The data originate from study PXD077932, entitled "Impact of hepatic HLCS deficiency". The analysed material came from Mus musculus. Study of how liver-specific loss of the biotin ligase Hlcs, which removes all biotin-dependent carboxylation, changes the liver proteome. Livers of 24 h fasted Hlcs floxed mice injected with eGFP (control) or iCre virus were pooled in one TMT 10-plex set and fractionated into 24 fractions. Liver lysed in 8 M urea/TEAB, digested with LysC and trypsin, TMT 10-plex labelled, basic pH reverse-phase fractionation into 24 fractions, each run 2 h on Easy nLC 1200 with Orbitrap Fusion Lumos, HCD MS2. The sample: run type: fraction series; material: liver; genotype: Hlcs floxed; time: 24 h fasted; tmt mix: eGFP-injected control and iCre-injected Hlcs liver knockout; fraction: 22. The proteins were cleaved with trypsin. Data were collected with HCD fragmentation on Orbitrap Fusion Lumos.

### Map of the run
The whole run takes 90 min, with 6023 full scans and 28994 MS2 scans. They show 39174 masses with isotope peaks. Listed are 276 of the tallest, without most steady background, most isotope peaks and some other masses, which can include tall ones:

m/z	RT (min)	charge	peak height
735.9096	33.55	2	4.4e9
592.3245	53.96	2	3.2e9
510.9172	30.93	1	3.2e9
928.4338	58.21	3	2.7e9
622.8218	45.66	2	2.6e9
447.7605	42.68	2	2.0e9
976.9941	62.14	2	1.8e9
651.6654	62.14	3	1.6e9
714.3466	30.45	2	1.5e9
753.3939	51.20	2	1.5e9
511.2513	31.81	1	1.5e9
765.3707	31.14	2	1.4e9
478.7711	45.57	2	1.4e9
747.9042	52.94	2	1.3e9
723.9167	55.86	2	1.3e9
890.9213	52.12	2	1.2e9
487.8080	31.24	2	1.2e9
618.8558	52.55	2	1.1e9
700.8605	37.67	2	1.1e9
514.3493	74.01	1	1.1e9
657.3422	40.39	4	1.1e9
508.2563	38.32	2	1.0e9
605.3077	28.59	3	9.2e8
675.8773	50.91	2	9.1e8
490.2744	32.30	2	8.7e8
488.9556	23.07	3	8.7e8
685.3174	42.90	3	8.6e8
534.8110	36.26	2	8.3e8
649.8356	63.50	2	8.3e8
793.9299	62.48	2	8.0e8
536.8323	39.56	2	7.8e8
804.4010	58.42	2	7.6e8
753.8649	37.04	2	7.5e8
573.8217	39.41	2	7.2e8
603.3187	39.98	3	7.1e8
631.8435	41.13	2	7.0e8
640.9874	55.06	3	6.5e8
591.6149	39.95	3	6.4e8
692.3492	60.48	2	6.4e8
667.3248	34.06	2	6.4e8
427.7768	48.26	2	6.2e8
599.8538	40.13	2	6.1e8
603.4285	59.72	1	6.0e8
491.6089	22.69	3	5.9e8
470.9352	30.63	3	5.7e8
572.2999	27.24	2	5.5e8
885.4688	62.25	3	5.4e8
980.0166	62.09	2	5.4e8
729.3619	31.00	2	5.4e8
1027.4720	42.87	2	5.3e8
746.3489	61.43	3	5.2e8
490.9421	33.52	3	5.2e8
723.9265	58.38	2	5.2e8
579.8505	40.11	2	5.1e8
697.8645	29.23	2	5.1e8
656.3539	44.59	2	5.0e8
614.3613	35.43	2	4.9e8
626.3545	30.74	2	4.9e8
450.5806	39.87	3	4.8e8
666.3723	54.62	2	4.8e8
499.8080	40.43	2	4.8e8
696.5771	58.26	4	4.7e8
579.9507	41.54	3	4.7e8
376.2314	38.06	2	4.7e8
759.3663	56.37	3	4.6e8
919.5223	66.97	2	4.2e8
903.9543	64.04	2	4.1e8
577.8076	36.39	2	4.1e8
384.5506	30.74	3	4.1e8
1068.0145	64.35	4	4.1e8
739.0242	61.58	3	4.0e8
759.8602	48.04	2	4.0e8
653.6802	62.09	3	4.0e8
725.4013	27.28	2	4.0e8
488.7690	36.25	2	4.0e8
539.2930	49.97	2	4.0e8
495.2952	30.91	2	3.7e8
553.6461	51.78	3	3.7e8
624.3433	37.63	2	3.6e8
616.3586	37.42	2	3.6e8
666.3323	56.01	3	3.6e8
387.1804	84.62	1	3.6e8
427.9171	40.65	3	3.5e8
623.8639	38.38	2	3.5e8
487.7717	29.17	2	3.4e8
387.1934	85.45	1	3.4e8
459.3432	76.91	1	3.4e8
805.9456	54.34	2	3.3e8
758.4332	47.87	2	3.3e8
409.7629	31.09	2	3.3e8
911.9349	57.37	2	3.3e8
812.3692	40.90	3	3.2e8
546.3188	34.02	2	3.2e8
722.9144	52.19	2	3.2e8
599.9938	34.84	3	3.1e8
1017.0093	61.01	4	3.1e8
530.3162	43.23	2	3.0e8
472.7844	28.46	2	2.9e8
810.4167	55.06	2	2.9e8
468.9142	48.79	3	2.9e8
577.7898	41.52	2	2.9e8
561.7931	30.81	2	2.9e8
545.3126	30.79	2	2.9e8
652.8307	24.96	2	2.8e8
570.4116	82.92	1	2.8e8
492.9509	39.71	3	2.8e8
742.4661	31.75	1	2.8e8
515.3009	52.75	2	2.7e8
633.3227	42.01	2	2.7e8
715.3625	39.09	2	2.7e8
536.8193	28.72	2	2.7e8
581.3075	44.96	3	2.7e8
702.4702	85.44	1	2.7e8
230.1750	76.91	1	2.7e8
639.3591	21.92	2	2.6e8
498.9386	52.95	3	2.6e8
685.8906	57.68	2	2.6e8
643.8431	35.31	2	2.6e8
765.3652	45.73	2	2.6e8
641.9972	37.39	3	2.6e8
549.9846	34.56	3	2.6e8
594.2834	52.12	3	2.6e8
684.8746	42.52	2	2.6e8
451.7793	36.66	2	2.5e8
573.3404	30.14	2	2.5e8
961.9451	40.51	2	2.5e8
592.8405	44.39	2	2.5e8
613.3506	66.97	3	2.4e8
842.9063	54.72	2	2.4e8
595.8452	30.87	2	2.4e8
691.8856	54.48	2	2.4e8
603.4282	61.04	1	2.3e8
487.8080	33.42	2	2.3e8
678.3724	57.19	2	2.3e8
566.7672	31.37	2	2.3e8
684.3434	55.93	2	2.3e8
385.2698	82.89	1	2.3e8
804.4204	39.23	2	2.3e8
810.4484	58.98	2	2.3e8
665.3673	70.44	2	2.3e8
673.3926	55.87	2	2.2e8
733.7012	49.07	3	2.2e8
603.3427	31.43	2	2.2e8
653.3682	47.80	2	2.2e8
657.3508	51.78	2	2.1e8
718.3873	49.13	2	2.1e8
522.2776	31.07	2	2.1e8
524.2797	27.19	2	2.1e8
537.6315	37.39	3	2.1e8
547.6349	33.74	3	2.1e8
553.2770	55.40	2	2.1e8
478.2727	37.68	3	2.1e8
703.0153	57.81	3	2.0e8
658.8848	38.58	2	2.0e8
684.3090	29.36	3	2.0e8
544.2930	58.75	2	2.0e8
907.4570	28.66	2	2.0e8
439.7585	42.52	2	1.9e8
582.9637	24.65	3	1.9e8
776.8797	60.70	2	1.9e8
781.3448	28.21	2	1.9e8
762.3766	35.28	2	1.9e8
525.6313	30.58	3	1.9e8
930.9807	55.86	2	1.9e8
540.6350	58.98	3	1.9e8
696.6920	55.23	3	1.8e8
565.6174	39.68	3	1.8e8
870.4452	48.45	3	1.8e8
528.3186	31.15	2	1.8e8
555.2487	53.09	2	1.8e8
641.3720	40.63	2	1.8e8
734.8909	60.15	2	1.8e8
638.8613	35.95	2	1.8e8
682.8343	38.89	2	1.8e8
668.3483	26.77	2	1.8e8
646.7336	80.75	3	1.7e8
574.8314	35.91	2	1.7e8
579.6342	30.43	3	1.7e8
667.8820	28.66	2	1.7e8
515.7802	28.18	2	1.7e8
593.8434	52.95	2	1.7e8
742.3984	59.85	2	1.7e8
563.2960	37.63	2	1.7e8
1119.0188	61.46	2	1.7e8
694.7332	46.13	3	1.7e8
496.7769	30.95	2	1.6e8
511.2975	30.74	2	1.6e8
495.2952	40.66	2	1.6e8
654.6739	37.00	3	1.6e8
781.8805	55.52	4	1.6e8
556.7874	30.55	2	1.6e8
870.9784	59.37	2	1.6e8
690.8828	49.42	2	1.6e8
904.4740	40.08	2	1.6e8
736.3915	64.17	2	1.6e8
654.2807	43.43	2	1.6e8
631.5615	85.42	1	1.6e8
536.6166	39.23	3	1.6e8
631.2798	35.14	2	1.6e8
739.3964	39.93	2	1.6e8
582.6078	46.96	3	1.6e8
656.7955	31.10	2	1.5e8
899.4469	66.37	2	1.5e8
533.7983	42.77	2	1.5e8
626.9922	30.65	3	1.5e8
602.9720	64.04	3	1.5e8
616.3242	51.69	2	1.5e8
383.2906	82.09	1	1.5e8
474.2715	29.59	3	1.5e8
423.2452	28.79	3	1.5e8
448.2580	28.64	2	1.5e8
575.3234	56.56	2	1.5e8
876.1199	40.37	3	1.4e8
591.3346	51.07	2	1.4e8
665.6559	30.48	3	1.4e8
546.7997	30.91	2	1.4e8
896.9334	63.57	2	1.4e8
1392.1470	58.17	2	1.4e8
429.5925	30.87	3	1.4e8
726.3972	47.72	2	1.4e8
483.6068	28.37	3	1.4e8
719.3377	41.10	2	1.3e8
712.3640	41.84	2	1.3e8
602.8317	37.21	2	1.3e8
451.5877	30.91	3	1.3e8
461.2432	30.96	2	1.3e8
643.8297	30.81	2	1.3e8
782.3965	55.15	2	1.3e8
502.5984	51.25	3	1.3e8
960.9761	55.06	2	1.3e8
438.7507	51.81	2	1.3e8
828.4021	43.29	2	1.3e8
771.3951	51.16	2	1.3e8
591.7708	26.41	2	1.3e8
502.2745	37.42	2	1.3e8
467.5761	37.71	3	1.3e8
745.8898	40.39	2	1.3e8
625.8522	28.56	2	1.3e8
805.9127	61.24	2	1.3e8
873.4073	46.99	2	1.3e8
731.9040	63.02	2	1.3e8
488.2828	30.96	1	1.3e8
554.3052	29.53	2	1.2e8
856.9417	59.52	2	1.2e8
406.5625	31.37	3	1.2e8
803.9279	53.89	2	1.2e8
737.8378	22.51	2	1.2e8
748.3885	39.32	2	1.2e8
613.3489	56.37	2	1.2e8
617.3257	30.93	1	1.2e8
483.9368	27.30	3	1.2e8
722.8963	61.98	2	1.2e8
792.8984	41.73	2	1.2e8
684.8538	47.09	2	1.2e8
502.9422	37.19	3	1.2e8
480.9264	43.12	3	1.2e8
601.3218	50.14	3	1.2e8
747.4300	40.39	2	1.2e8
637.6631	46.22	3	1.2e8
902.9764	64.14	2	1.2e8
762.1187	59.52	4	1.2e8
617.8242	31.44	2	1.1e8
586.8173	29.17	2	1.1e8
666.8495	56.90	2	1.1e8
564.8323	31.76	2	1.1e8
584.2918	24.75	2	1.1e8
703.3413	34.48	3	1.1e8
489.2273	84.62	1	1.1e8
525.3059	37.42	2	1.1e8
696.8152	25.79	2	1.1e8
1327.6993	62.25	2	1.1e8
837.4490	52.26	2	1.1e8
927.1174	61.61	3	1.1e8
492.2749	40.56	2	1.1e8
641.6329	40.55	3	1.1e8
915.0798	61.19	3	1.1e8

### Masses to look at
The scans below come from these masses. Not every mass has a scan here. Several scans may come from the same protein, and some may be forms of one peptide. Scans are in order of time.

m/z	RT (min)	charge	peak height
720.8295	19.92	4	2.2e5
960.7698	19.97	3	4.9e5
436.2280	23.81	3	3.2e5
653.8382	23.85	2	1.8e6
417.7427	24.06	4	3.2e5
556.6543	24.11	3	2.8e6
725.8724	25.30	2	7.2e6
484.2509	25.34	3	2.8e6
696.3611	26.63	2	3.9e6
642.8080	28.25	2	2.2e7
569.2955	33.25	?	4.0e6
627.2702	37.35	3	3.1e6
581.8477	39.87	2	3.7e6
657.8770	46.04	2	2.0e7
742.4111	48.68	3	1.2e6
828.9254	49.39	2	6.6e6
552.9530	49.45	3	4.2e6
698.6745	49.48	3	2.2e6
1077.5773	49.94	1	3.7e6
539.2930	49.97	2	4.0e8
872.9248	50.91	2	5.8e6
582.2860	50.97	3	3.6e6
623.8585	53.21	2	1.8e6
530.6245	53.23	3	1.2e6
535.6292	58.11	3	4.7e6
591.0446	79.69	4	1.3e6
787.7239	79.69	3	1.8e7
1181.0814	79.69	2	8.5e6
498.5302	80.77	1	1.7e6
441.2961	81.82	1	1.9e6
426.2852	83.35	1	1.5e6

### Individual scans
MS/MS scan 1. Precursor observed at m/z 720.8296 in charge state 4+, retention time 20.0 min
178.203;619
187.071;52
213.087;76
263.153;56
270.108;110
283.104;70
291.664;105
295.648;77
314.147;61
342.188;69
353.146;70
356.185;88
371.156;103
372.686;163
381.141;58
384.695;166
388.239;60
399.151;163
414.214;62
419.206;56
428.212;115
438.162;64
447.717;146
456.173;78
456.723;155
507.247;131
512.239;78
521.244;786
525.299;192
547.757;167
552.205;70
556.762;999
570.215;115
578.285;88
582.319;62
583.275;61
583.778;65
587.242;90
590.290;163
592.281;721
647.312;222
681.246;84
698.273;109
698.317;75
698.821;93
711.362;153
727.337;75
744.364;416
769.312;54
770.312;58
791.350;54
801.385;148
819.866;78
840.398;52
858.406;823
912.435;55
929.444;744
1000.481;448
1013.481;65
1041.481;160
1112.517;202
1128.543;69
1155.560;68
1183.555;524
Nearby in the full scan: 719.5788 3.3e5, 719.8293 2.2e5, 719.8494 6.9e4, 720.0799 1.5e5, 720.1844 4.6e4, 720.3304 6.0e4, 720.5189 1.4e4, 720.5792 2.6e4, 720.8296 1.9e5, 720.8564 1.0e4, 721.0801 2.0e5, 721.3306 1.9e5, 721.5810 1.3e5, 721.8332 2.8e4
Fragment matches: 187.071 GE internal; 213.087 PD internal; 263.153 b3++; 270.108 PDG internal; 291.664 b4++; 295.648 y6++; 314.147 NQA internal; 356.185 b5++; 372.686 y8++; 384.695 b6++; 388.239 b2; 399.151 PDGE internal; 419.206 b7-H2O++; 428.212 b7++; 447.717 b8-H2O++; 456.173 PDGEG internal; 456.723 b8++; 512.239 b9-H2O++; 521.244 b9++; 525.299 b3; 547.757 b10-H2O++; 556.762 b10++; 570.215 PDGEGN internal; 582.319 b4; 583.275 b11-H2O++; 583.778 b11-H2O++ isotope; 590.290 y6; 592.281 b11++; 647.312 y7; 698.317 b13++; 698.821 b13++ isotope; 711.362 b5; 727.337 y8-NH3; 744.364 y8; 791.350 b15++; 801.385 y9; 819.866 b16++; 840.398 y10-H2O; 858.406 y10; 912.435 b8; 929.444 y11; 1000.481 y12; 1013.481 a9; 1041.481 b9; 1112.517 b10; 1128.543 y13; 1155.560 a11; 1183.555 b11
Call: (+229.16)-ASHGEGSGEAAPDGEGNQAAGGPGPGSSSR (prob. 99%)
Protein: Flt3-interacting zinc finger protein 1 (Fiz1, Q9WTJ4)

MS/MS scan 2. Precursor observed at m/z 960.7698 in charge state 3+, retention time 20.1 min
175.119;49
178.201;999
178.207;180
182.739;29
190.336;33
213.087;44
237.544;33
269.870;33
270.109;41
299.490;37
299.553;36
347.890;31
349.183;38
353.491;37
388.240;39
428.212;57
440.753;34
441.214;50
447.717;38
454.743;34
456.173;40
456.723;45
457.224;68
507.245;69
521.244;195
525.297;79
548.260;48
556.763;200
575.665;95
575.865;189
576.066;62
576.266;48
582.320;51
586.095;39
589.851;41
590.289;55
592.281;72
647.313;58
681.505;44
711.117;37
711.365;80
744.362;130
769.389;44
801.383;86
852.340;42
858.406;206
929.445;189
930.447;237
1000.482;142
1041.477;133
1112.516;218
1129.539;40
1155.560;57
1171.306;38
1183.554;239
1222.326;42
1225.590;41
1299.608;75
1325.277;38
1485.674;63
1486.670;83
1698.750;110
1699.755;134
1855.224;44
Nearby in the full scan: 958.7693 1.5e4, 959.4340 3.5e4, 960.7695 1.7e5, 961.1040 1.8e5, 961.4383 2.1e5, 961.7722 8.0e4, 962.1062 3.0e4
The same neutral mass as scan 1, at another charge and at about the same time. The peaks in common include scan 1's b11++, y6, y7, y8, y9, y10, y11 and y12.
Fragment matches: 175.119 y1; 213.087 PD internal; 270.109 PDG internal; 349.183 y3; 388.240 b2; 428.212 b7++; 447.717 b8-H2O++; 456.173 PDGEG internal; 456.723 b8++; 521.244 b9++; 525.297 b3; 556.763 b10++; 582.320 b4; 590.289 y6; 592.281 b11++; 647.313 y7; 711.365 b5; 744.362 y8; 801.383 y9; 858.406 y10; 929.445 y11; 1000.482 y12; 1041.477 b9; 1112.516 b10; 1155.560 a11; 1183.554 b11; 1299.608 y15; 1485.674 y17; 1486.670 y17 isotope
Call: (+229.16)-ASHGEGSGEAAPDGEGNQAAGGPGPGSSSR (prob. 99%)
Protein: Flt3-interacting zinc finger protein 1 (Fiz1, Q9WTJ4)

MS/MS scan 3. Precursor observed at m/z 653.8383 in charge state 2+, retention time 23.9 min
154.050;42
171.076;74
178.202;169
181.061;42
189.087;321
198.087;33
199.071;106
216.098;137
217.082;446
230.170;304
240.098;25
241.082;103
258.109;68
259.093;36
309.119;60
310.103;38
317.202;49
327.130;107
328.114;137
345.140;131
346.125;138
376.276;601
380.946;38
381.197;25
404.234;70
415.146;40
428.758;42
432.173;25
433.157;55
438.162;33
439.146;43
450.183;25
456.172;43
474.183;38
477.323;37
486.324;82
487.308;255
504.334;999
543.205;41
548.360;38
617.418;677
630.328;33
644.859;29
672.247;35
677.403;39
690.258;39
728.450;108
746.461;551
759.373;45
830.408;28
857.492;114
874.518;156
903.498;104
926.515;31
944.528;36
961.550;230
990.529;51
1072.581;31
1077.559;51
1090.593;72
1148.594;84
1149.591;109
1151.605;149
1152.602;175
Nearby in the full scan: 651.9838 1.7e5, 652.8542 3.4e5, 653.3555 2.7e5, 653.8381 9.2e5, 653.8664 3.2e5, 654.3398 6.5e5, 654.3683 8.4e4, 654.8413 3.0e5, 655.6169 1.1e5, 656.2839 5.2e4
Fragment matches: 189.087 a2; 198.087 SQ-H2O internal; 199.071 b2-H2O; 216.098 SQ internal; 217.082 b2; 230.170 whole tag; 240.098 QE-H2O internal; 241.082 EE-H2O internal; 258.109 QE internal; 259.093 EE internal; 327.130 ESQ-H2O internal; 328.114 b3-H2O; 345.140 ESQ internal; 346.125 b3; 376.276 y1; 415.146 b4-H2O; 428.758 y5-H2O++; 433.157 b4; 474.183 EESQ internal; 486.324 y2-H2O; 487.308 y2-NH3; 504.334 y2; 543.205 b5-H2O; 617.418 y3; 672.247 b6-H2O; 690.258 b6; 728.450 y4-H2O; 746.461 y4; 857.492 y5-NH3; 874.518 y5; 944.528 y6-NH3; 961.550 y6; 1072.581 y7-H2O; 1090.593 y7
Call: SEESQEIQK(+229.16) (prob. 99%)
Protein: Rho-associated protein kinase 2 (Rock2, P70336)

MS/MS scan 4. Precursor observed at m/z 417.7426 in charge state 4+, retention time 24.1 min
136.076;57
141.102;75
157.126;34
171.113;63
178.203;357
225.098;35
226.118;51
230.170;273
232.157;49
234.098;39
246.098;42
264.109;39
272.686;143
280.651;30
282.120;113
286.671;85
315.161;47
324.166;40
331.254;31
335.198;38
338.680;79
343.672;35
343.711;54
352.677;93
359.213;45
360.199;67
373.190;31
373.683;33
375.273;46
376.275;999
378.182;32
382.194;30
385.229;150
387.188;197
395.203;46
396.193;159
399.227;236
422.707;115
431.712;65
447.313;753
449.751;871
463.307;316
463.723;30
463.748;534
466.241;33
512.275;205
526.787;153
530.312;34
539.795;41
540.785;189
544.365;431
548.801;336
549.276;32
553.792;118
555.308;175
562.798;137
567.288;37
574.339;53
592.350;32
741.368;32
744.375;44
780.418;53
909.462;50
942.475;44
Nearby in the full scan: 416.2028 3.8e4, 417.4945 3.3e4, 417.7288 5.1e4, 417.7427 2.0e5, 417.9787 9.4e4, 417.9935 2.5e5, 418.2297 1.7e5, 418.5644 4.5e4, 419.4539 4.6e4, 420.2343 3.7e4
Fragment matches: 226.118 PQ internal; 230.170 whole tag; 272.686 y3++; 286.671 b3++; 335.198 b4++; 359.213 b1; 376.275 y1; 399.227 b5++; 447.313 y2; 463.748 b6++; 512.275 b7++; 544.365 y3; 553.792 b8-H2O++; 555.308 b3-NH3; 562.798 b8++; 780.418 b5-NH3; 909.462 b6-NH3
Call: (+229.16)-EGRPQEPTPAK(+229.16) (prob. 99%)
Protein: Serine/arginine repetitive matrix protein 2 (Srrm2, Q8BTI8)

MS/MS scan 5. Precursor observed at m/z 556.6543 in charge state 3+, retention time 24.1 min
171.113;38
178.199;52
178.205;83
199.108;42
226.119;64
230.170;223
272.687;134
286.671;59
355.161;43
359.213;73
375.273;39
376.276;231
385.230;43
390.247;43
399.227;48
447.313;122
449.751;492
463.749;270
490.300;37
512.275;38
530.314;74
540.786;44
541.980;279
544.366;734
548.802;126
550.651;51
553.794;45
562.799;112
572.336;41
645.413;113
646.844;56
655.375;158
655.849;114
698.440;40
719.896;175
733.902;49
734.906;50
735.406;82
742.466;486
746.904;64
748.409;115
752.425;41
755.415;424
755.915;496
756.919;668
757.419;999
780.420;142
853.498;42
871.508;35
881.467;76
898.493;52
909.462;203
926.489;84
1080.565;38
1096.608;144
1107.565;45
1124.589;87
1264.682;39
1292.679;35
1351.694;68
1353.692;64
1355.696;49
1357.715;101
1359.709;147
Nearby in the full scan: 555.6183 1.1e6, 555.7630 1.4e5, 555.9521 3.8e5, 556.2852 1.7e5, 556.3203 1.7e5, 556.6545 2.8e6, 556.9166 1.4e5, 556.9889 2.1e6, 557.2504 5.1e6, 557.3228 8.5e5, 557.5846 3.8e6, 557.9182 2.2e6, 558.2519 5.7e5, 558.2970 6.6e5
The same neutral mass as scan 4, in a different charge state and at about the same time. Shared peaks include that scan's b5++, b6++, b7++, b8++, y1, y2, y3 and y3++.
Fragment matches: 230.170 whole tag; 272.687 y3++; 286.671 b3++; 355.161 PQE internal; 359.213 b1; 376.276 y1; 399.227 b5++; 447.313 y2; 463.749 b6++; 512.275 b7++; 544.366 y3; 550.651 parent-H2O+++; 553.794 b8-H2O++; 562.799 b8++; 572.336 b3; 645.413 y4; 646.844 b10++; 655.375 y10++; 742.466 y5; 780.420 b5-NH3; 853.498 y6-H2O; 871.508 y6; 898.493 a6; 909.462 b6-NH3; 926.489 b6; 1107.565 b8-NH3; 1124.589 b8; 1264.682 a10; 1292.679 b10
Call: (+229.16)-EGRPQEPTPAK(+229.16) (prob. 99%)
Protein: Serine/arginine repetitive matrix protein 2 (Srrm2, Q8BTI8)

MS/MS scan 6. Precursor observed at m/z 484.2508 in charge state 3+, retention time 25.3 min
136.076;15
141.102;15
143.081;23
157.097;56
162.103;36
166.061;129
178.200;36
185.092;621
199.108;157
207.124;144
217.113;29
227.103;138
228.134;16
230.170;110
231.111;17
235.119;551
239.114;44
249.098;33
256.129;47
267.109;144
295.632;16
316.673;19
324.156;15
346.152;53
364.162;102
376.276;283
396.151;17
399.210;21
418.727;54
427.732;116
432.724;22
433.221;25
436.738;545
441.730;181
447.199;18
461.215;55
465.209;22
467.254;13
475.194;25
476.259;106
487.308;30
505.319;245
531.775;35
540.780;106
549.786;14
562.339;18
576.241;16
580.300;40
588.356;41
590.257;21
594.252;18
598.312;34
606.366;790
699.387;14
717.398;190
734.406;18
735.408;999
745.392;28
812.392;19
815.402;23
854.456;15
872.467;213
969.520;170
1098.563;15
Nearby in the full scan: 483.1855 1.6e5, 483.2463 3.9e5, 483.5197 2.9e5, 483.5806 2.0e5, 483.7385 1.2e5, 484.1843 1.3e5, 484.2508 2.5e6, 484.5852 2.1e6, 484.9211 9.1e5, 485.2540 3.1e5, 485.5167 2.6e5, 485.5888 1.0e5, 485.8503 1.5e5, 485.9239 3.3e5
Fragment matches: 143.081 AA internal; 157.097 a2; 185.092 b2; 199.108 PE-CO internal; 207.124 PH-CO internal; 227.103 PE internal; 228.134 a3; 230.170 whole tag; 235.119 PH internal; 239.114 HE-CO internal; 249.098 HE-H2O internal; 256.129 b3; 267.109 HE internal; 324.156 PEP internal; 346.152 EPH-H2O internal; 364.162 EPH internal; 376.276 y1; 399.210 y8+++; 427.732 y5-H2O++; 436.738 y5++; 461.215 PEPH internal; 465.209 PHET internal; 476.259 y6-H2O++; 487.308 y2-H2O; 505.319 y2; 540.780 y7-H2O++; 549.786 y7++; 588.356 y3-H2O; 590.257 PEPHE internal; 594.252 PHETE internal; 598.312 y8++; 606.366 y3; 717.398 y4-H2O; 735.408 y4; 854.456 y5-H2O; 872.467 y5; 969.520 y6; 1098.563 y7
Call: (+42.01)-AAAPEPHETEK(+229.16) (prob. 99%)
Protein: Cytochrome c oxidase assembly protein COX20, mitochondrial (Cox20, Q9D7J4)

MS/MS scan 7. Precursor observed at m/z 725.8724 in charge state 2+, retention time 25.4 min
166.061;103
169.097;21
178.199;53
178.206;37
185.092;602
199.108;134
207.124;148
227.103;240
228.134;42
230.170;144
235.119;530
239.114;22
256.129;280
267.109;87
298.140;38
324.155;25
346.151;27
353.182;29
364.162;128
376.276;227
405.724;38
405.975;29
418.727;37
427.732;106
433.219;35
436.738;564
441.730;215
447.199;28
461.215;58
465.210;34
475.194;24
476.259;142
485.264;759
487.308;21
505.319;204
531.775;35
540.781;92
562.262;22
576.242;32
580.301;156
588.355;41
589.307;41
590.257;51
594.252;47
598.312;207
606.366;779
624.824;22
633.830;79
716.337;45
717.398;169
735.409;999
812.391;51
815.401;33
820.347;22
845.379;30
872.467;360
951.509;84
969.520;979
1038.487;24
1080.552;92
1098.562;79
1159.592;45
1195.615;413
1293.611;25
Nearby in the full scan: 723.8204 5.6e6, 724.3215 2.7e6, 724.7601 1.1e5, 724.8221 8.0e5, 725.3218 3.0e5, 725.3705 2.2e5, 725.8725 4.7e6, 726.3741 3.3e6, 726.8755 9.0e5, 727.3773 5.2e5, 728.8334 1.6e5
Same neutral mass as scan 6, at another charge and at about the same time. The peaks in common include that scan's y2, y3, y4, y5, y5++, y6, y7 and y8++.
Fragment matches: 169.097 AP internal; 185.092 b2; 199.108 PE-CO internal; 207.124 PH-CO internal; 227.103 PE internal; 228.134 a3; 230.170 whole tag; 235.119 PH internal; 239.114 HE-CO internal; 256.129 b3; 267.109 HE internal; 298.140 APE internal; 324.155 PEP internal; 346.151 EPH-H2O internal; 353.182 b4; 364.162 EPH internal; 376.276 y1; 427.732 y5-H2O++; 436.738 y5++; 461.215 PEPH internal; 465.210 PHET internal; 476.259 y6-H2O++; 485.264 y6++; 487.308 y2-H2O; 505.319 y2; 540.781 y7-H2O++; 588.355 y3-H2O; 589.307 y8-H2O++; 590.257 PEPHE internal; 594.252 PHETE internal; 598.312 y8++; 606.366 y3; 624.824 y9-H2O++; 633.830 y9++; 716.337 b7; 717.398 y4-H2O; 735.409 y4; 845.379 b8; 872.467 y5; 951.509 y6-H2O; 969.520 y6; 1080.552 y7-H2O; 1098.562 y7; 1195.615 y8
Call: (+42.01)-AAAPEPHETEK(+229.16) (prob. 99%)
Protein: Cytochrome c oxidase assembly protein COX20, mitochondrial (Cox20, Q9D7J4)

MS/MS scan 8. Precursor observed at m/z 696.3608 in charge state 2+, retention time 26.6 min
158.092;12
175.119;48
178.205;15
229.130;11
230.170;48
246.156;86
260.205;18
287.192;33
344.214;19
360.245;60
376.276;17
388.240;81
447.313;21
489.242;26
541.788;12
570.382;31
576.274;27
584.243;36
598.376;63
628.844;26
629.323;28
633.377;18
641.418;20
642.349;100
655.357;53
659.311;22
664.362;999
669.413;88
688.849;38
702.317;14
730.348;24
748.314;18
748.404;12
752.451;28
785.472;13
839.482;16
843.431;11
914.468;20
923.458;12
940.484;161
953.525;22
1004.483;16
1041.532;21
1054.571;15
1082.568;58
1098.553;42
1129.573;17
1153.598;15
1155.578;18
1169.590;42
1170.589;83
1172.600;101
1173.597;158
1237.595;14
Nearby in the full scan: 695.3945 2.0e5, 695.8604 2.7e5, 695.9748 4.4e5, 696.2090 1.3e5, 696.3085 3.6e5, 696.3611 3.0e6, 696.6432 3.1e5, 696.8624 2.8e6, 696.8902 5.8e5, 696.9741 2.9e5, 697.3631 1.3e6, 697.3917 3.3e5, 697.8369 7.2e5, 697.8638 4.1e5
Fragment matches: 158.092 y1-NH3; 175.119 y1; 229.130 y2-NH3; 230.170 whole tag; 246.156 y2; 287.192 b1; 360.245 a2; 388.240 b2; 489.242 y4; 570.382 a4; 576.274 y5; 598.376 b4; 641.418 a5; 659.311 y6-CH4SO; 664.362 parent-CH4SO++; 669.413 b5; 730.348 y7-CH4SO; 752.451 b6-CH4SO; 839.482 b7-CH4SO; 843.431 y8-CH4SO; 940.484 y9-CH4SO; 953.525 b8-CH4SO; 1004.483 y9; 1041.532 y10-CH4SO; 1082.568 b9-CH4SO
Call: (+229.16)-GTPLAM(+15.99)SNEAR (prob. 99%)
Protein: Apol9a protein (Apol9a, Q8VDU3)

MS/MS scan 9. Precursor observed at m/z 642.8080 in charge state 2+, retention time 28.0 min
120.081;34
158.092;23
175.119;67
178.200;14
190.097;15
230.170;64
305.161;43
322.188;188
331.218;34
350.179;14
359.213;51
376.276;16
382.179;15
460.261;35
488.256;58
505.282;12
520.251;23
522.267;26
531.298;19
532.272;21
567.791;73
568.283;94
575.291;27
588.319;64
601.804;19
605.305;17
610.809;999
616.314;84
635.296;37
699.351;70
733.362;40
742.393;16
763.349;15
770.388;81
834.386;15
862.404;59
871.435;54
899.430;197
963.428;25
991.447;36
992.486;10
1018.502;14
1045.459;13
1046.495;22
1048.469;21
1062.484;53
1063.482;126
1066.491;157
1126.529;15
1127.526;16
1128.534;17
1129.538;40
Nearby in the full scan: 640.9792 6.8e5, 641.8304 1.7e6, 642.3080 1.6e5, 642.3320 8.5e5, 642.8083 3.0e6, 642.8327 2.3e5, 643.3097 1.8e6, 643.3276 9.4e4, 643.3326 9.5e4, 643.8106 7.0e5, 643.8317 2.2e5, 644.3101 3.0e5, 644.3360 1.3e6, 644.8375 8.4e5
Fragment matches: 120.081 F immonium; 158.092 y1-NH3; 175.119 y1; 230.170 whole tag; 305.161 y2-NH3; 322.188 y2; 331.218 a1; 359.213 b1; 460.261 a2; 488.256 b2; 522.267 y4; 588.319 a3; 605.305 y5-CH4SO; 610.809 parent-CH4SO++; 616.314 b3; 699.351 b4-CH4SO; 733.362 y6-CH4SO; 763.349 b4; 770.388 b5-CH4SO; 834.386 b5; 862.404 y7-CH4SO; 899.430 b6-CH4SO; 963.428 b6; 1046.495 b7-CH4SO
Call: (+229.16)-EEQM(+15.99)AEFR (prob. 99%)
Protein: Tryptophan 2,3-dioxygenase (Tdo2, P48776)

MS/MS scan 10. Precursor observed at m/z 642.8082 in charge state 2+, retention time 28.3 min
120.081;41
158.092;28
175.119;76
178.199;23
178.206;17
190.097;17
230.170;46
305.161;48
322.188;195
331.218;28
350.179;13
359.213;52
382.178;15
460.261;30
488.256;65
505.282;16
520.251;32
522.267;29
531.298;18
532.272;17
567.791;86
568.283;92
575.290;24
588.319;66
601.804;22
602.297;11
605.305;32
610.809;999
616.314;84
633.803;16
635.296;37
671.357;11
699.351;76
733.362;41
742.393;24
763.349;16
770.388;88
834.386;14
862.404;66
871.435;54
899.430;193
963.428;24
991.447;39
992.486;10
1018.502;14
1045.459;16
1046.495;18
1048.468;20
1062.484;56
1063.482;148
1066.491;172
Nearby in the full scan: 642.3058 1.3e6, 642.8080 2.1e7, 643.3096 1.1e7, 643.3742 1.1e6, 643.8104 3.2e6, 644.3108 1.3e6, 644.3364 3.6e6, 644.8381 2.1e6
Same precursor as scan 9 and at about the same time. The peaks in common include that scan's b2, b3, b4, b5, b6, y1, y2 and y4.
Fragment matches: 120.081 F immonium; 158.092 y1-NH3; 175.119 y1; 230.170 whole tag; 305.161 y2-NH3; 322.188 y2; 331.218 a1; 359.213 b1; 460.261 a2; 488.256 b2; 522.267 y4; 588.319 a3; 605.305 y5-CH4SO; 610.809 parent-CH4SO++; 616.314 b3; 633.803 parent-H2O++; 699.351 b4-CH4SO; 733.362 y6-CH4SO; 763.349 b4; 770.388 b5-CH4SO; 834.386 b5; 862.404 y7-CH4SO; 899.430 b6-CH4SO; 963.428 b6; 1046.495 b7-CH4SO
Call: (+229.16)-EEQM(+15.99)AEFR (prob. 99%)
Protein: Tryptophan 2,3-dioxygenase (Tdo2, P48776)

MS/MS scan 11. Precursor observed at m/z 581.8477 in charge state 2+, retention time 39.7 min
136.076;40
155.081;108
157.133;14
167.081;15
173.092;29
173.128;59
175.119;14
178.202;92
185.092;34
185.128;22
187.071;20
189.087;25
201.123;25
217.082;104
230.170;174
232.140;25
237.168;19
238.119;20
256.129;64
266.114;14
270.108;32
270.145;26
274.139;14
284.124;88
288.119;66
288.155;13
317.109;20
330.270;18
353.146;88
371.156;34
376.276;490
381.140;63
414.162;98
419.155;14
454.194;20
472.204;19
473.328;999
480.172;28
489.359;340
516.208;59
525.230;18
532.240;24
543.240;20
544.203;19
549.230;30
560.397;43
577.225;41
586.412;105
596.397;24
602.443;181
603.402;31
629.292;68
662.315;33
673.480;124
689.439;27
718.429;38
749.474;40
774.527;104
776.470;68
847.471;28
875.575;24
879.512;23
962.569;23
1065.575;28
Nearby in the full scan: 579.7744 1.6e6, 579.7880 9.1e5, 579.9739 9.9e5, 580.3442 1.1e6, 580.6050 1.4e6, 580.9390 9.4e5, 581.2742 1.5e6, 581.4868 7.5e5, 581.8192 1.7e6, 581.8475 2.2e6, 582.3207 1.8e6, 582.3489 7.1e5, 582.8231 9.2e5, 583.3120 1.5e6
Fragment matches: 189.087 a2; 217.082 b2; 230.170 whole tag; 256.129 ATT-H2O internal; 270.108 b3-H2O; 274.139 ATT internal; 288.119 b3; 371.156 b4-H2O; 376.276 y1; 472.204 b5-H2O; 489.359 y2; 543.240 b6-H2O; 602.443 y3; 673.480 y4; 774.527 y5; 875.575 y6
Call: TDATTAIIK(+229.16) (prob. 99%)
Protein: E3 ubiquitin-protein ligase HUWE1 (Huwe1, Q7TMY8)

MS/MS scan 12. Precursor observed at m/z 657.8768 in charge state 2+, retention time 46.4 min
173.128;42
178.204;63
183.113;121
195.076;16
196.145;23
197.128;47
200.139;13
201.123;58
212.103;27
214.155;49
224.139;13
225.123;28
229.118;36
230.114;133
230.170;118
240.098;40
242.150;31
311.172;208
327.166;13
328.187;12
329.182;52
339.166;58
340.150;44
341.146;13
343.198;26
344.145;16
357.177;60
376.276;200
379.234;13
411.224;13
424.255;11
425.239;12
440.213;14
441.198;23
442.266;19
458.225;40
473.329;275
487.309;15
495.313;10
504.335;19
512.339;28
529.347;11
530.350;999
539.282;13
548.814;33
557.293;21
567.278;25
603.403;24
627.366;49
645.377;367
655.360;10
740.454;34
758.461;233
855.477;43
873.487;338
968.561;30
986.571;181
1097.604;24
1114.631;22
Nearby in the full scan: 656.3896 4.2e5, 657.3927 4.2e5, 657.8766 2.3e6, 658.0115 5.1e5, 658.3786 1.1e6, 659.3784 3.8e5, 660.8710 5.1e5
Fragment matches: 173.128 a2; 183.113 b2-H2O; 201.123 b2; 212.103 TQ-H2O internal; 214.155 QL-CO internal; 229.118 LD internal; 230.114 TQ internal; 230.170 whole tag; 242.150 QL internal; 311.172 b3-H2O; 329.182 b3; 343.198 TQL internal; 344.145 DLD internal; 357.177 QLD internal; 376.276 y1; 424.255 b4-H2O; 425.239 b4-NH3; 442.266 b4; 458.225 TQLD internal; 473.329 y2; 512.339 y3-H2O; 530.350 y3; 539.282 b5-H2O; 548.814 y8-H2O++; 557.293 b5; 627.366 y4-H2O; 645.377 y4; 740.454 y5-H2O; 758.461 y5; 855.477 y6-H2O; 873.487 y6; 968.561 y7-H2O; 986.571 y7; 1097.604 y8-NH3; 1114.631 y8
Call: VTQLDLDGPK(+229.16) (prob. 99%)
Protein: 28 kDa heat- and acid-stable phosphoprotein (Pdap1, Q3UHX2)

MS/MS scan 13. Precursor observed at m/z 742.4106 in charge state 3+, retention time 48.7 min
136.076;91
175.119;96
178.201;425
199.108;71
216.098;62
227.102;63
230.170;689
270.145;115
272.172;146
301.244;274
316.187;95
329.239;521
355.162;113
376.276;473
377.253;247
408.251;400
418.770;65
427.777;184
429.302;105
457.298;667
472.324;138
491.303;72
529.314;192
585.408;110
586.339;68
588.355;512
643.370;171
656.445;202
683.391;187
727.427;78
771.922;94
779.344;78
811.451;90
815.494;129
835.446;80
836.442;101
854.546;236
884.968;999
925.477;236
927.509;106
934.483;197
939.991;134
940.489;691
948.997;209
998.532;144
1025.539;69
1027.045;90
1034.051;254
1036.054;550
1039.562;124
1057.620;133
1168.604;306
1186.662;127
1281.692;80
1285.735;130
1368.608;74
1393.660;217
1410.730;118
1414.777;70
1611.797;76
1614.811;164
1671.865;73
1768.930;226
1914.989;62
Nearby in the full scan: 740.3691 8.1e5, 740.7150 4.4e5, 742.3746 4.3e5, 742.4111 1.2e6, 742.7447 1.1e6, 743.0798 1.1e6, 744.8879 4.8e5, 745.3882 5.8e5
Fragment matches: 199.108 PE-CO internal; 227.102 PE internal; 230.170 whole tag; 301.244 a1; 329.239 b1; 355.162 QPE internal; 376.276 y1; 408.251 y5++; 429.302 a2; 457.298 b2; 491.303 y2; 529.314 y7++; 588.355 y3; 643.370 y9++; 683.391 b4; 727.427 y4-NH3; 771.922 y11++; 811.451 b5; 815.494 y5; 836.442 y12++; 884.968 y13++; 925.477 b14++; 927.509 y6-NH3; 939.991 y14-H2O++; 940.489 b6; 948.997 y14++; 1039.562 b7; 1057.620 y7; 1168.604 b8; 1186.662 y8; 1281.692 b9; 1285.735 y9; 1410.730 b10; 1414.777 y10; 1671.865 y12; 1768.930 y13
Call: (+229.16)-VQPEQEVEIEARPDK(+229.16) (prob. 99%)
Protein: KN motif and ankyrin repeat domain-containing protein 3 (Kank3, Q9Z1P7)

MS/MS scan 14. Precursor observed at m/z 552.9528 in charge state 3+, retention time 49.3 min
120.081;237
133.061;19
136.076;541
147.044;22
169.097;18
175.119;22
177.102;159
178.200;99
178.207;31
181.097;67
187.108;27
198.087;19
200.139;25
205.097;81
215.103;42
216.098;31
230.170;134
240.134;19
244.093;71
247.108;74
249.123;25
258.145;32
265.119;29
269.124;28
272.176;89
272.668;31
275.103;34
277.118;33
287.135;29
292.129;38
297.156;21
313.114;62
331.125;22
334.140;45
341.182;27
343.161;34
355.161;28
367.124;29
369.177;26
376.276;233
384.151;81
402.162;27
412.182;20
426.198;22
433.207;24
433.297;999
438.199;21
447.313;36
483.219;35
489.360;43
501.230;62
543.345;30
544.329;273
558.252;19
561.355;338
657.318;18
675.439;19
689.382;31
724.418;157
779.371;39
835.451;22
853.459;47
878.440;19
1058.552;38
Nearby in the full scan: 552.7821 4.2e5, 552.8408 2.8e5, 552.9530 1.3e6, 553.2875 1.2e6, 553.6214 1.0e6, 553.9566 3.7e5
Fragment matches: 120.081 F immonium; 136.076 Y immonium; 177.102 GF-CO internal; 187.108 a2; 198.087 QS-H2O internal; 205.097 GF internal; 215.103 b2; 216.098 QS internal; 230.170 whole tag; 240.134 SAV-H2O internal; 244.093 DQ internal; 249.123 FE-CO internal; 258.145 SAV internal; 269.124 QSA-H2O internal; 272.668 y3-NH3++; 277.118 FE internal; 287.135 QSA internal; 292.129 YQ internal; 313.114 DQS-H2O internal; 331.125 DQS internal; 334.140 GFE internal; 343.161 b3; 376.276 y1; 402.162 DQSA internal; 412.182 b4-H2O; 433.207 VGFE internal; 433.297 y2; 483.219 b5-H2O; 501.230 b5; 543.345 y3-H2O; 544.329 y3-NH3; 561.355 y3; 657.318 b7; 724.418 y4; 835.451 y5-H2O; 853.459 y5
Call: VDQSAVGFEYQGK(+229.16) (prob. 99%)
Protein: Src substrate cortactin (Cttn, Q60598)

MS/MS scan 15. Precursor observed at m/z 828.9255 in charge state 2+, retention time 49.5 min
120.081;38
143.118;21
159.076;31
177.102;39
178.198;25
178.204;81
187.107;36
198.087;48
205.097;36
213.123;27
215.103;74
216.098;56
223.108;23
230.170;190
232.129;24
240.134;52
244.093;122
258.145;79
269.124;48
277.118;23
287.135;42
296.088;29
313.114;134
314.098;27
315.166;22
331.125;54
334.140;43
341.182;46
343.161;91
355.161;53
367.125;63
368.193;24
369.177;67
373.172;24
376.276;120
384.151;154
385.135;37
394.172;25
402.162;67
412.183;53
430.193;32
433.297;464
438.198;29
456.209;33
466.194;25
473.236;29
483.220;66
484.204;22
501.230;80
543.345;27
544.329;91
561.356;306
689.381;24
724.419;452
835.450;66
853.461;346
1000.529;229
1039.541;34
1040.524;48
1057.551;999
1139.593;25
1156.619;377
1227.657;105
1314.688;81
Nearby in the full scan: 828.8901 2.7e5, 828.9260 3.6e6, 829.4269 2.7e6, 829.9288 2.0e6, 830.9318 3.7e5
The same neutral mass as scan 14, in a different charge state and at about the same time. Recurring here: that scan's b2, b3, b5, y1, y2, y3, y4 and y5.
Fragment matches: 120.081 F immonium; 159.076 SA internal; 177.102 GF-CO internal; 187.107 a2; 198.087 QS-H2O internal; 205.097 GF internal; 215.103 b2; 216.098 QS internal; 230.170 whole tag; 240.134 SAV-H2O internal; 244.093 DQ internal; 258.145 SAV internal; 269.124 QSA-H2O internal; 277.118 FE internal; 287.135 QSA internal; 313.114 DQS-H2O internal; 315.166 a3; 331.125 DQS internal; 334.140 GFE internal; 343.161 b3; 376.276 y1; 402.162 DQSA internal; 412.183 b4-H2O; 430.193 b4; 433.297 y2; 473.236 a5; 483.220 b5-H2O; 484.204 b5-NH3; 501.230 b5; 543.345 y3-H2O; 544.329 y3-NH3; 561.356 y3; 724.419 y4; 835.450 y5-H2O; 853.461 y5; 1000.529 y6; 1039.541 y7-H2O; 1040.524 y7-NH3; 1057.551 y7; 1139.593 y8-NH3; 1156.619 y8; 1227.657 y9; 1314.688 y10
Call: VDQSAVGFEYQGK(+229.16) (prob. 99%)
Protein: Src substrate cortactin (Cttn, Q60598)

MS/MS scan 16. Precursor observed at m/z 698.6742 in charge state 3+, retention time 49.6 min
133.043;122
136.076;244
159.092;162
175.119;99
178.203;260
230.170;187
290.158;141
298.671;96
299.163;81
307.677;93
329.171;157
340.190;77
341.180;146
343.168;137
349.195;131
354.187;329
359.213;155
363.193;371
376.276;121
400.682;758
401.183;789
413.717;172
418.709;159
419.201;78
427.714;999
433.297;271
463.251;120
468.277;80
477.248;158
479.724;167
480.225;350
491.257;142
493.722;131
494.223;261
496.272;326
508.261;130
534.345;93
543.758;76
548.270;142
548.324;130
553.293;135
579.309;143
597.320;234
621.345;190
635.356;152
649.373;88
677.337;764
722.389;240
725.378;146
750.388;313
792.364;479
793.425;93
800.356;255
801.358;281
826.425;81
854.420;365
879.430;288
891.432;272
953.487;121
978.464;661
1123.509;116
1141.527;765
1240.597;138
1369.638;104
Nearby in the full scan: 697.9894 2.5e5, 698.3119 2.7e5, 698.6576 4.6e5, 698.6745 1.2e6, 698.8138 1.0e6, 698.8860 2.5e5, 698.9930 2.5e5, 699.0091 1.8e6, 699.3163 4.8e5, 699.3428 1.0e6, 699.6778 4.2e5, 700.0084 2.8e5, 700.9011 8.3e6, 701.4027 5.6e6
Fragment matches: 136.076 Y immonium; 159.092 W immonium; 175.119 y1; 230.170 whole tag; 290.158 b3-H2O++; 299.163 b3++; 354.187 b4-H2O++; 359.213 b1; 363.193 b4++; 401.183 VDW internal; 418.709 b5-H2O++; 419.201 b5-NH3++; 427.714 b5++; 468.277 a2; 477.248 b6++; 491.257 y4; 496.272 b2; 579.309 b3-H2O; 597.320 b3; 677.337 y5; 725.378 b4; 792.364 y6; 826.425 a5; 854.420 b5; 891.432 y7; 953.487 b6; 978.464 y8; 1123.509 y9-H2O; 1141.527 y9; 1240.597 y10; 1369.638 y11
Call: (+229.16)-EHTQEVYSVDWSQTR (prob. 99%)
Protein: Peroxisomal targeting signal 2 receptor (Pex7, P97865)

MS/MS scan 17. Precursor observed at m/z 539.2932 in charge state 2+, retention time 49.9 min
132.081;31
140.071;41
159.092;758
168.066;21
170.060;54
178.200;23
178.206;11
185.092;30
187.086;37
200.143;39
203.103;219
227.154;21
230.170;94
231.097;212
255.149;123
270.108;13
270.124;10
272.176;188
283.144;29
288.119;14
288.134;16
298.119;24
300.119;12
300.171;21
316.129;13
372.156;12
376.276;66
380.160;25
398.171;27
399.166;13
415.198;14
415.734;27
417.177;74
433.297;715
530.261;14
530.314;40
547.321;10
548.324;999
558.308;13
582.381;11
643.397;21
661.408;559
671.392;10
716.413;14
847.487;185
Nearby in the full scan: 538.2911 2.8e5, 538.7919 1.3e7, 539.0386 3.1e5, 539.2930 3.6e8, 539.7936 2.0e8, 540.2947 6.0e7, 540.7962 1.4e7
Fragment matches: 159.092 W immonium; 203.103 a2; 230.170 whole tag; 231.097 b2; 272.176 WL-CO internal; 288.134 EW-CO internal; 298.119 EW-H2O internal; 300.171 WL internal; 316.129 EW internal; 376.276 y1; 399.166 b3-H2O; 415.198 WLD internal; 415.734 y5-NH3++; 417.177 b3; 433.297 y2; 530.261 b4; 530.314 y3-H2O; 548.324 y3; 643.397 y4-H2O; 661.408 y4; 847.487 y5
Call: TEWLDGK(+229.16) (prob. 98%)
Protein: Peptidyl-prolyl cis-trans isomerase A (Ppia, P17742)

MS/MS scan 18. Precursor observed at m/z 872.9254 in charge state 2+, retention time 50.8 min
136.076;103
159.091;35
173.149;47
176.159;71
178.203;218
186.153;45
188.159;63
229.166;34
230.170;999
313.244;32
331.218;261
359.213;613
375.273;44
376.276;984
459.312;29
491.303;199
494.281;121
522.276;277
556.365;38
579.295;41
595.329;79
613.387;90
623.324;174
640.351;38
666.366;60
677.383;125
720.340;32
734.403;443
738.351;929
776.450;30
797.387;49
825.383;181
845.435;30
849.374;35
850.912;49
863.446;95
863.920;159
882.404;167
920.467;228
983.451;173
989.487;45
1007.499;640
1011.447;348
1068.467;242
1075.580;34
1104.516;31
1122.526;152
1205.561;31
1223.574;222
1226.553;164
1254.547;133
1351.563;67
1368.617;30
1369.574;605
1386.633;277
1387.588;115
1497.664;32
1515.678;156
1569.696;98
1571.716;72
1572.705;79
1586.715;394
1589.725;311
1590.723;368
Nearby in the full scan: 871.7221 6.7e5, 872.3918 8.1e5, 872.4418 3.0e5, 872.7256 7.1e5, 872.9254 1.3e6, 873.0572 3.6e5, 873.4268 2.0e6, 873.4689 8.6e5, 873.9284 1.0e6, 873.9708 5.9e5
Fragment matches: 136.076 Y immonium; 159.091 W immonium; 230.170 whole tag; 331.218 a1; 359.213 b1; 376.276 y1; 491.303 y2; 494.281 a2; 522.276 b2; 595.329 a3; 623.324 b3; 677.383 y3; 720.340 b4-H2O; 734.403 y4; 738.351 b4; 797.387 a5; 825.383 b5; 845.435 y5-H2O; 863.446 y5; 863.920 parent-H2O++; 882.404 b6; 920.467 y6; 983.451 a7; 989.487 y7-H2O; 1007.499 y7; 1011.447 b7; 1068.467 b8; 1104.516 y8-H2O; 1122.526 y8; 1205.561 y9-H2O; 1223.574 y9; 1226.553 a9; 1254.547 b9; 1351.563 b10-H2O; 1368.617 y10-H2O; 1369.574 b10; 1386.633 y10
Call: (+229.16)-EYTDSGEGWDK(+229.16) (prob. 99%)
Protein: Uncharacterized protein (1810009N02Rik, Q9D927)

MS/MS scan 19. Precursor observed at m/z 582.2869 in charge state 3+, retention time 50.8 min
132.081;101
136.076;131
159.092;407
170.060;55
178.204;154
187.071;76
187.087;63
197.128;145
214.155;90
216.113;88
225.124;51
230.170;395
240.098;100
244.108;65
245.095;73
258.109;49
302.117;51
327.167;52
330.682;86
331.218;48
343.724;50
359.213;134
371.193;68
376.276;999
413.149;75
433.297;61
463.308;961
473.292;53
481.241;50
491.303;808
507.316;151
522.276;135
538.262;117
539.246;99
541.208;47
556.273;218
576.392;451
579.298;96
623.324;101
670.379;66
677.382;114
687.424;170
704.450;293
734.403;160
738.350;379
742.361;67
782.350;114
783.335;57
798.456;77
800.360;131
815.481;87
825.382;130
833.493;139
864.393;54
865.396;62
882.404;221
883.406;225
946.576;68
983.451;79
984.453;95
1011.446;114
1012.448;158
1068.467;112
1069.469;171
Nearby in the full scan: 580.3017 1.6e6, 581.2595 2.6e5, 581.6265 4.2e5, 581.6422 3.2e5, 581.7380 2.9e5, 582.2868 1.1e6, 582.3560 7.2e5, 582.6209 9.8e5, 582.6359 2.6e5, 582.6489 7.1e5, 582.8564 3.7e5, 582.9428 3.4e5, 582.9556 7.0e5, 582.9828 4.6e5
Same neutral mass as scan 18, in a different charge state and at about the same time. Recurring here: scan 18's b5, b6, b7, b8, y1, y2, y3 and y4.
Fragment matches: 136.076 Y immonium; 159.092 W immonium; 187.071 GE internal; 216.113 GW-CO internal; 230.170 whole tag; 244.108 GW internal; 330.682 y3-NH3++; 331.218 a1; 359.213 b1; 376.276 y1; 473.292 y2-H2O; 491.303 y2; 522.276 b2; 623.324 b3; 677.382 y3; 734.403 y4; 738.350 b4; 825.382 b5; 864.393 b6-H2O; 882.404 b6; 883.406 b6 isotope; 983.451 a7; 984.453 a7 isotope; 1011.446 b7; 1068.467 b8
Call: (+229.16)-EYTDSGEGWDK(+229.16) (prob. 99%)
Protein: Uncharacterized protein (1810009N02Rik, Q9D927)

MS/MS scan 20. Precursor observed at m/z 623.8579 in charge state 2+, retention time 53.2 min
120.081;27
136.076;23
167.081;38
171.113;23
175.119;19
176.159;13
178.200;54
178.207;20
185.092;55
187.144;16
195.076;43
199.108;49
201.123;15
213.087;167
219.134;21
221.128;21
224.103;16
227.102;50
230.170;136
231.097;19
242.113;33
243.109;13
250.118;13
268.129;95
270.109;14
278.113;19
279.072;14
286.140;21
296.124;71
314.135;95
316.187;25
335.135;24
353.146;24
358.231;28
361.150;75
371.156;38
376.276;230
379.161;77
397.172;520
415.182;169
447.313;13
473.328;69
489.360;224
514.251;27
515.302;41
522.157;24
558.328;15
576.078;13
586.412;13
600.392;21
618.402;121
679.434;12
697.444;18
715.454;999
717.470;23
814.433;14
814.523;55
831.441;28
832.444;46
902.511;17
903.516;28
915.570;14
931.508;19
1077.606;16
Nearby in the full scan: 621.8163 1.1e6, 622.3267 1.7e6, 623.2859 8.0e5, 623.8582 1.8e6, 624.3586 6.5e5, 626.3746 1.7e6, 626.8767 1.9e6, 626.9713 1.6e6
Fragment matches: 199.108 PE-CO internal; 201.123 TV internal; 213.087 b2-H2O; 227.102 PE internal; 230.170 whole tag; 231.097 b2; 314.135 b3-H2O; 358.231 y4++; 376.276 y1; 415.182 b4-H2O; 489.360 y2; 514.251 b5-H2O; 600.392 y3-H2O; 618.402 y3; 697.444 y4-H2O; 715.454 y4; 814.523 y5; 915.570 y6
Call: (+42.01)-STTTVPELK(+229.16) (prob. 99%)
Protein: Tudor-interacting repair regulator protein (Nudt16l1, Q8VHN8)

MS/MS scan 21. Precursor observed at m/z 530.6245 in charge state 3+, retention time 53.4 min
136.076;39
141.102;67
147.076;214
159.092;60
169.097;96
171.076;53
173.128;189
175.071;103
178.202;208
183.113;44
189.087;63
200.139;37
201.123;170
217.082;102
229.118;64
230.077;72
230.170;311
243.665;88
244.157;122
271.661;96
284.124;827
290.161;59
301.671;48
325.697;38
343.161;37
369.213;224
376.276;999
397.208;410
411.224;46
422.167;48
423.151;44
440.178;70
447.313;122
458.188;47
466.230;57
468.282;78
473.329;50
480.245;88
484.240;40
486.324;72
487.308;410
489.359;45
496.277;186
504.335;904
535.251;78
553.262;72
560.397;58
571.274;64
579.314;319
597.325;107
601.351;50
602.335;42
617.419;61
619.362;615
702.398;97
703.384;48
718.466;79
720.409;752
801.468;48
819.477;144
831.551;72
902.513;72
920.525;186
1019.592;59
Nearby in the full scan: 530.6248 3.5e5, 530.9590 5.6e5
Fragment matches: 141.102 PA-CO internal; 147.076 a2; 169.097 PA internal; 173.128 VT-CO internal; 175.071 b2; 183.113 VT-H2O internal; 189.087 TD-CO internal; 201.123 VT internal; 217.082 TD internal; 229.118 DL internal; 230.170 whole tag; 244.157 y2-NH3++; 284.124 PAD internal; 301.671 y3-NH3++; 343.161 b4; 376.276 y1; 397.208 PADL internal; 440.178 b5-H2O; 458.188 b5; 486.324 y2-H2O; 487.308 y2-NH3; 496.277 PADLV internal; 504.335 y2; 553.262 b6-H2O; 571.274 b6; 597.325 PADLVT internal; 601.351 y3-H2O; 602.335 y3-NH3; 619.362 y3; 702.398 y4-H2O; 703.384 y4-NH3; 720.409 y4; 801.468 y5-H2O; 819.477 y5; 902.513 y6-H2O; 920.525 y6; 1019.592 y7
Call: SSPADLVTVTDQK(+229.16) (prob. 99%)
Protein: Inositol monophosphatase 1 (Impa1, O55023)

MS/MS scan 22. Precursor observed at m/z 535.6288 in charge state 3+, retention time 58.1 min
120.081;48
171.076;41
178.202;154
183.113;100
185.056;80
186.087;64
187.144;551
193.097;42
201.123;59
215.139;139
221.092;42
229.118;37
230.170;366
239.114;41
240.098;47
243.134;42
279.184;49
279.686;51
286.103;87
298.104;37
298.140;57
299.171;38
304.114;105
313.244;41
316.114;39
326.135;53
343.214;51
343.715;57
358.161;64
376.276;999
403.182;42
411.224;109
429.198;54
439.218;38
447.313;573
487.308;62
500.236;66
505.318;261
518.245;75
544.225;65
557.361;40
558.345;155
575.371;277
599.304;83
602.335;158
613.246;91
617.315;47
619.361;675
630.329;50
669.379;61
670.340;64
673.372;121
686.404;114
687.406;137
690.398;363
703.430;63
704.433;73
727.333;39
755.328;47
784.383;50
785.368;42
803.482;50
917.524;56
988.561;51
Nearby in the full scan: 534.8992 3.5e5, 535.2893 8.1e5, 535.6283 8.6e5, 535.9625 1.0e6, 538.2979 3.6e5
Fragment matches: 186.087 AN internal; 187.144 a2; 215.139 b2; 230.170 whole tag; 286.103 TSD-H2O internal; 299.171 ANL internal; 304.114 TSD internal; 376.276 y1; 403.182 TSDV internal; 487.308 y2-H2O; 500.236 b5-H2O; 505.318 y2; 518.245 b5; 599.304 b6-H2O; 602.335 y3-NH3; 617.315 b6; 619.361 y3; 670.340 b7-H2O; 673.372 y4-NH3; 690.398 y4; 784.383 b8-H2O; 785.368 b8-NH3; 803.482 y5; 917.524 y6; 988.561 y7
Call: TLTSDVANLANEK(+229.16) (prob. 99%)
Protein: Rho-associated protein kinase 2 (Rock2, P70336)

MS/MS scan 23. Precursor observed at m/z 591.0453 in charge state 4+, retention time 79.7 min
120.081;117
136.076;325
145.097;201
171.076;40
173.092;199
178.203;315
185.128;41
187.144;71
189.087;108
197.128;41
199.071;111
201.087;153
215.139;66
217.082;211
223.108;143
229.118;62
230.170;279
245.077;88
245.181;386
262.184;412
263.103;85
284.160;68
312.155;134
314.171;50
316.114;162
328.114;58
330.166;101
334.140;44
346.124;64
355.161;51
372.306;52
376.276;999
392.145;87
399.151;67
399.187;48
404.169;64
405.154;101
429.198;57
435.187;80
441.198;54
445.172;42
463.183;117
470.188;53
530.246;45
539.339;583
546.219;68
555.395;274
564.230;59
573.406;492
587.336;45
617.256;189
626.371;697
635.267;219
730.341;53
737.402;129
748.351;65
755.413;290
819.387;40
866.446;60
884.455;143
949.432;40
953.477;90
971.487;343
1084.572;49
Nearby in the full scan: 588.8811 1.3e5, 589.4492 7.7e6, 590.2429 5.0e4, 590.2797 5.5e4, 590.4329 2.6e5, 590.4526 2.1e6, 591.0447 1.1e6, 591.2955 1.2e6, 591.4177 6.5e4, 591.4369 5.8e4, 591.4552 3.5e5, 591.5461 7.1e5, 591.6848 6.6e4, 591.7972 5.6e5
Fragment matches: 120.081 F immonium; 136.076 Y immonium; 145.097 a2; 173.092 b2; 185.128 AI internal; 187.144 TL-CO internal; 189.087 DT-CO internal; 197.128 TL-H2O internal; 199.071 DT-H2O internal; 201.087 EA internal; 215.139 TL internal; 217.082 DT internal; 229.118 LD internal; 230.170 whole tag; 245.077 DE internal; 263.103 FD internal; 312.155 LDT-H2O internal; 314.171 EAI internal; 316.114 DEA internal; 328.114 SEE-H2O internal; 330.166 LDT internal; 334.140 AFD internal; 346.124 SEE internal; 376.276 y1; 392.145 FDE internal; 429.198 DEAI internal; 435.187 b4; 463.183 AFDE internal; 539.339 y2; 546.219 b5-H2O; 564.230 b5; 617.256 b6-H2O; 626.371 y3; 635.267 b6; 730.341 b7-H2O; 737.402 y4-H2O; 748.351 b7; 755.413 y4; 819.387 b8; 866.446 y5-H2O; 884.455 y5; 953.477 y6-H2O; 971.487 y6; 1084.572 y7
Call: TAFDEAIAELDTLSEESYK(+229.16) (prob. 99%)
Protein: 14-3-3 protein zeta/delta (Ywhaz, P63101)

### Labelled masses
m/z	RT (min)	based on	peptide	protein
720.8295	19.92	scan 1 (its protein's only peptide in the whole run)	(+229.16)-ASHGEGSGEAAPDGEGNQAAGGPGPGSSSR	Fiz1 (rests on one peptide)
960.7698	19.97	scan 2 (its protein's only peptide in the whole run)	(+229.16)-ASHGEGSGEAAPDGEGNQAAGGPGPGSSSR	Fiz1 (rests on one peptide)
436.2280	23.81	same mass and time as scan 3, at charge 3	SEESQEIQK(+229.16)	Rock2
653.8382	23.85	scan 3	SEESQEIQK(+229.16)	Rock2
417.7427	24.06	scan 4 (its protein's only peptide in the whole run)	(+229.16)-EGRPQEPTPAK(+229.16)	Srrm2 (rests on one peptide)
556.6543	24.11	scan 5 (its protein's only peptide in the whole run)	(+229.16)-EGRPQEPTPAK(+229.16)	Srrm2 (rests on one peptide)
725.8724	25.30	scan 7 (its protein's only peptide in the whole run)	(+42.01)-AAAPEPHETEK(+229.16)	Cox20 (rests on one peptide)
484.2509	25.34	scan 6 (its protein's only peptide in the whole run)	(+42.01)-AAAPEPHETEK(+229.16)	Cox20 (rests on one peptide)
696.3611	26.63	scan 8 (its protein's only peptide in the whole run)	(+229.16)-GTPLAM(+15.99)SNEAR	Apol9a (rests on one peptide)
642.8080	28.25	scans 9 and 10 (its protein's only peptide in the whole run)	(+229.16)-EEQM(+15.99)AEFR	Tdo2 (rests on one peptide)
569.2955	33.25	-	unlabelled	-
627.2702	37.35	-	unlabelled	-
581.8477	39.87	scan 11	TDATTAIIK(+229.16)	Huwe1
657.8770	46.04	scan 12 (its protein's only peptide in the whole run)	VTQLDLDGPK(+229.16)	Pdap1 (rests on one peptide)
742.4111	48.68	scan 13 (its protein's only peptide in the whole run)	(+229.16)-VQPEQEVEIEARPDK(+229.16)	Kank3 (rests on one peptide)
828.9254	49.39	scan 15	VDQSAVGFEYQGK(+229.16)	Cttn
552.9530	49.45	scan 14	VDQSAVGFEYQGK(+229.16)	Cttn
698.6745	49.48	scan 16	(+229.16)-EHTQEVYSVDWSQTR	Pex7
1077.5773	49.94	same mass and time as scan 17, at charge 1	TEWLDGK(+229.16)	Ppia
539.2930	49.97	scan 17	TEWLDGK(+229.16)	Ppia
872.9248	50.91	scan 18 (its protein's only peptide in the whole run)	(+229.16)-EYTDSGEGWDK(+229.16)	Uncharacterized protein (Q9D927) (rests on one peptide)
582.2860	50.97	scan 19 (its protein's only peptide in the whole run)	(+229.16)-EYTDSGEGWDK(+229.16)	Uncharacterized protein (Q9D927) (rests on one peptide)
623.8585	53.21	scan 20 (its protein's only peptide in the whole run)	(+42.01)-STTTVPELK(+229.16)	Nudt16l1 (rests on one peptide)
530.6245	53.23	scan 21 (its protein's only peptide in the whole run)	SSPADLVTVTDQK(+229.16)	Impa1 (rests on one peptide)
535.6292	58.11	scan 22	TLTSDVANLANEK(+229.16)	Rock2
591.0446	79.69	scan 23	TAFDEAIAELDTLSEESYK(+229.16)	Ywhaz
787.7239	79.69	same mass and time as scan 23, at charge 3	TAFDEAIAELDTLSEESYK(+229.16)	Ywhaz
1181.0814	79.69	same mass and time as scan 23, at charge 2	TAFDEAIAELDTLSEESYK(+229.16)	Ywhaz
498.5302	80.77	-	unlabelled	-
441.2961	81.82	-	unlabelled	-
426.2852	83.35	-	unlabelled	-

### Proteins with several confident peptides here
- Scans 3 and 22: 2 peptides of Rho-associated protein kinase 2 (Rock2, P70336). These scans cover residues 439-447 and 977-989 of its 1388 residues.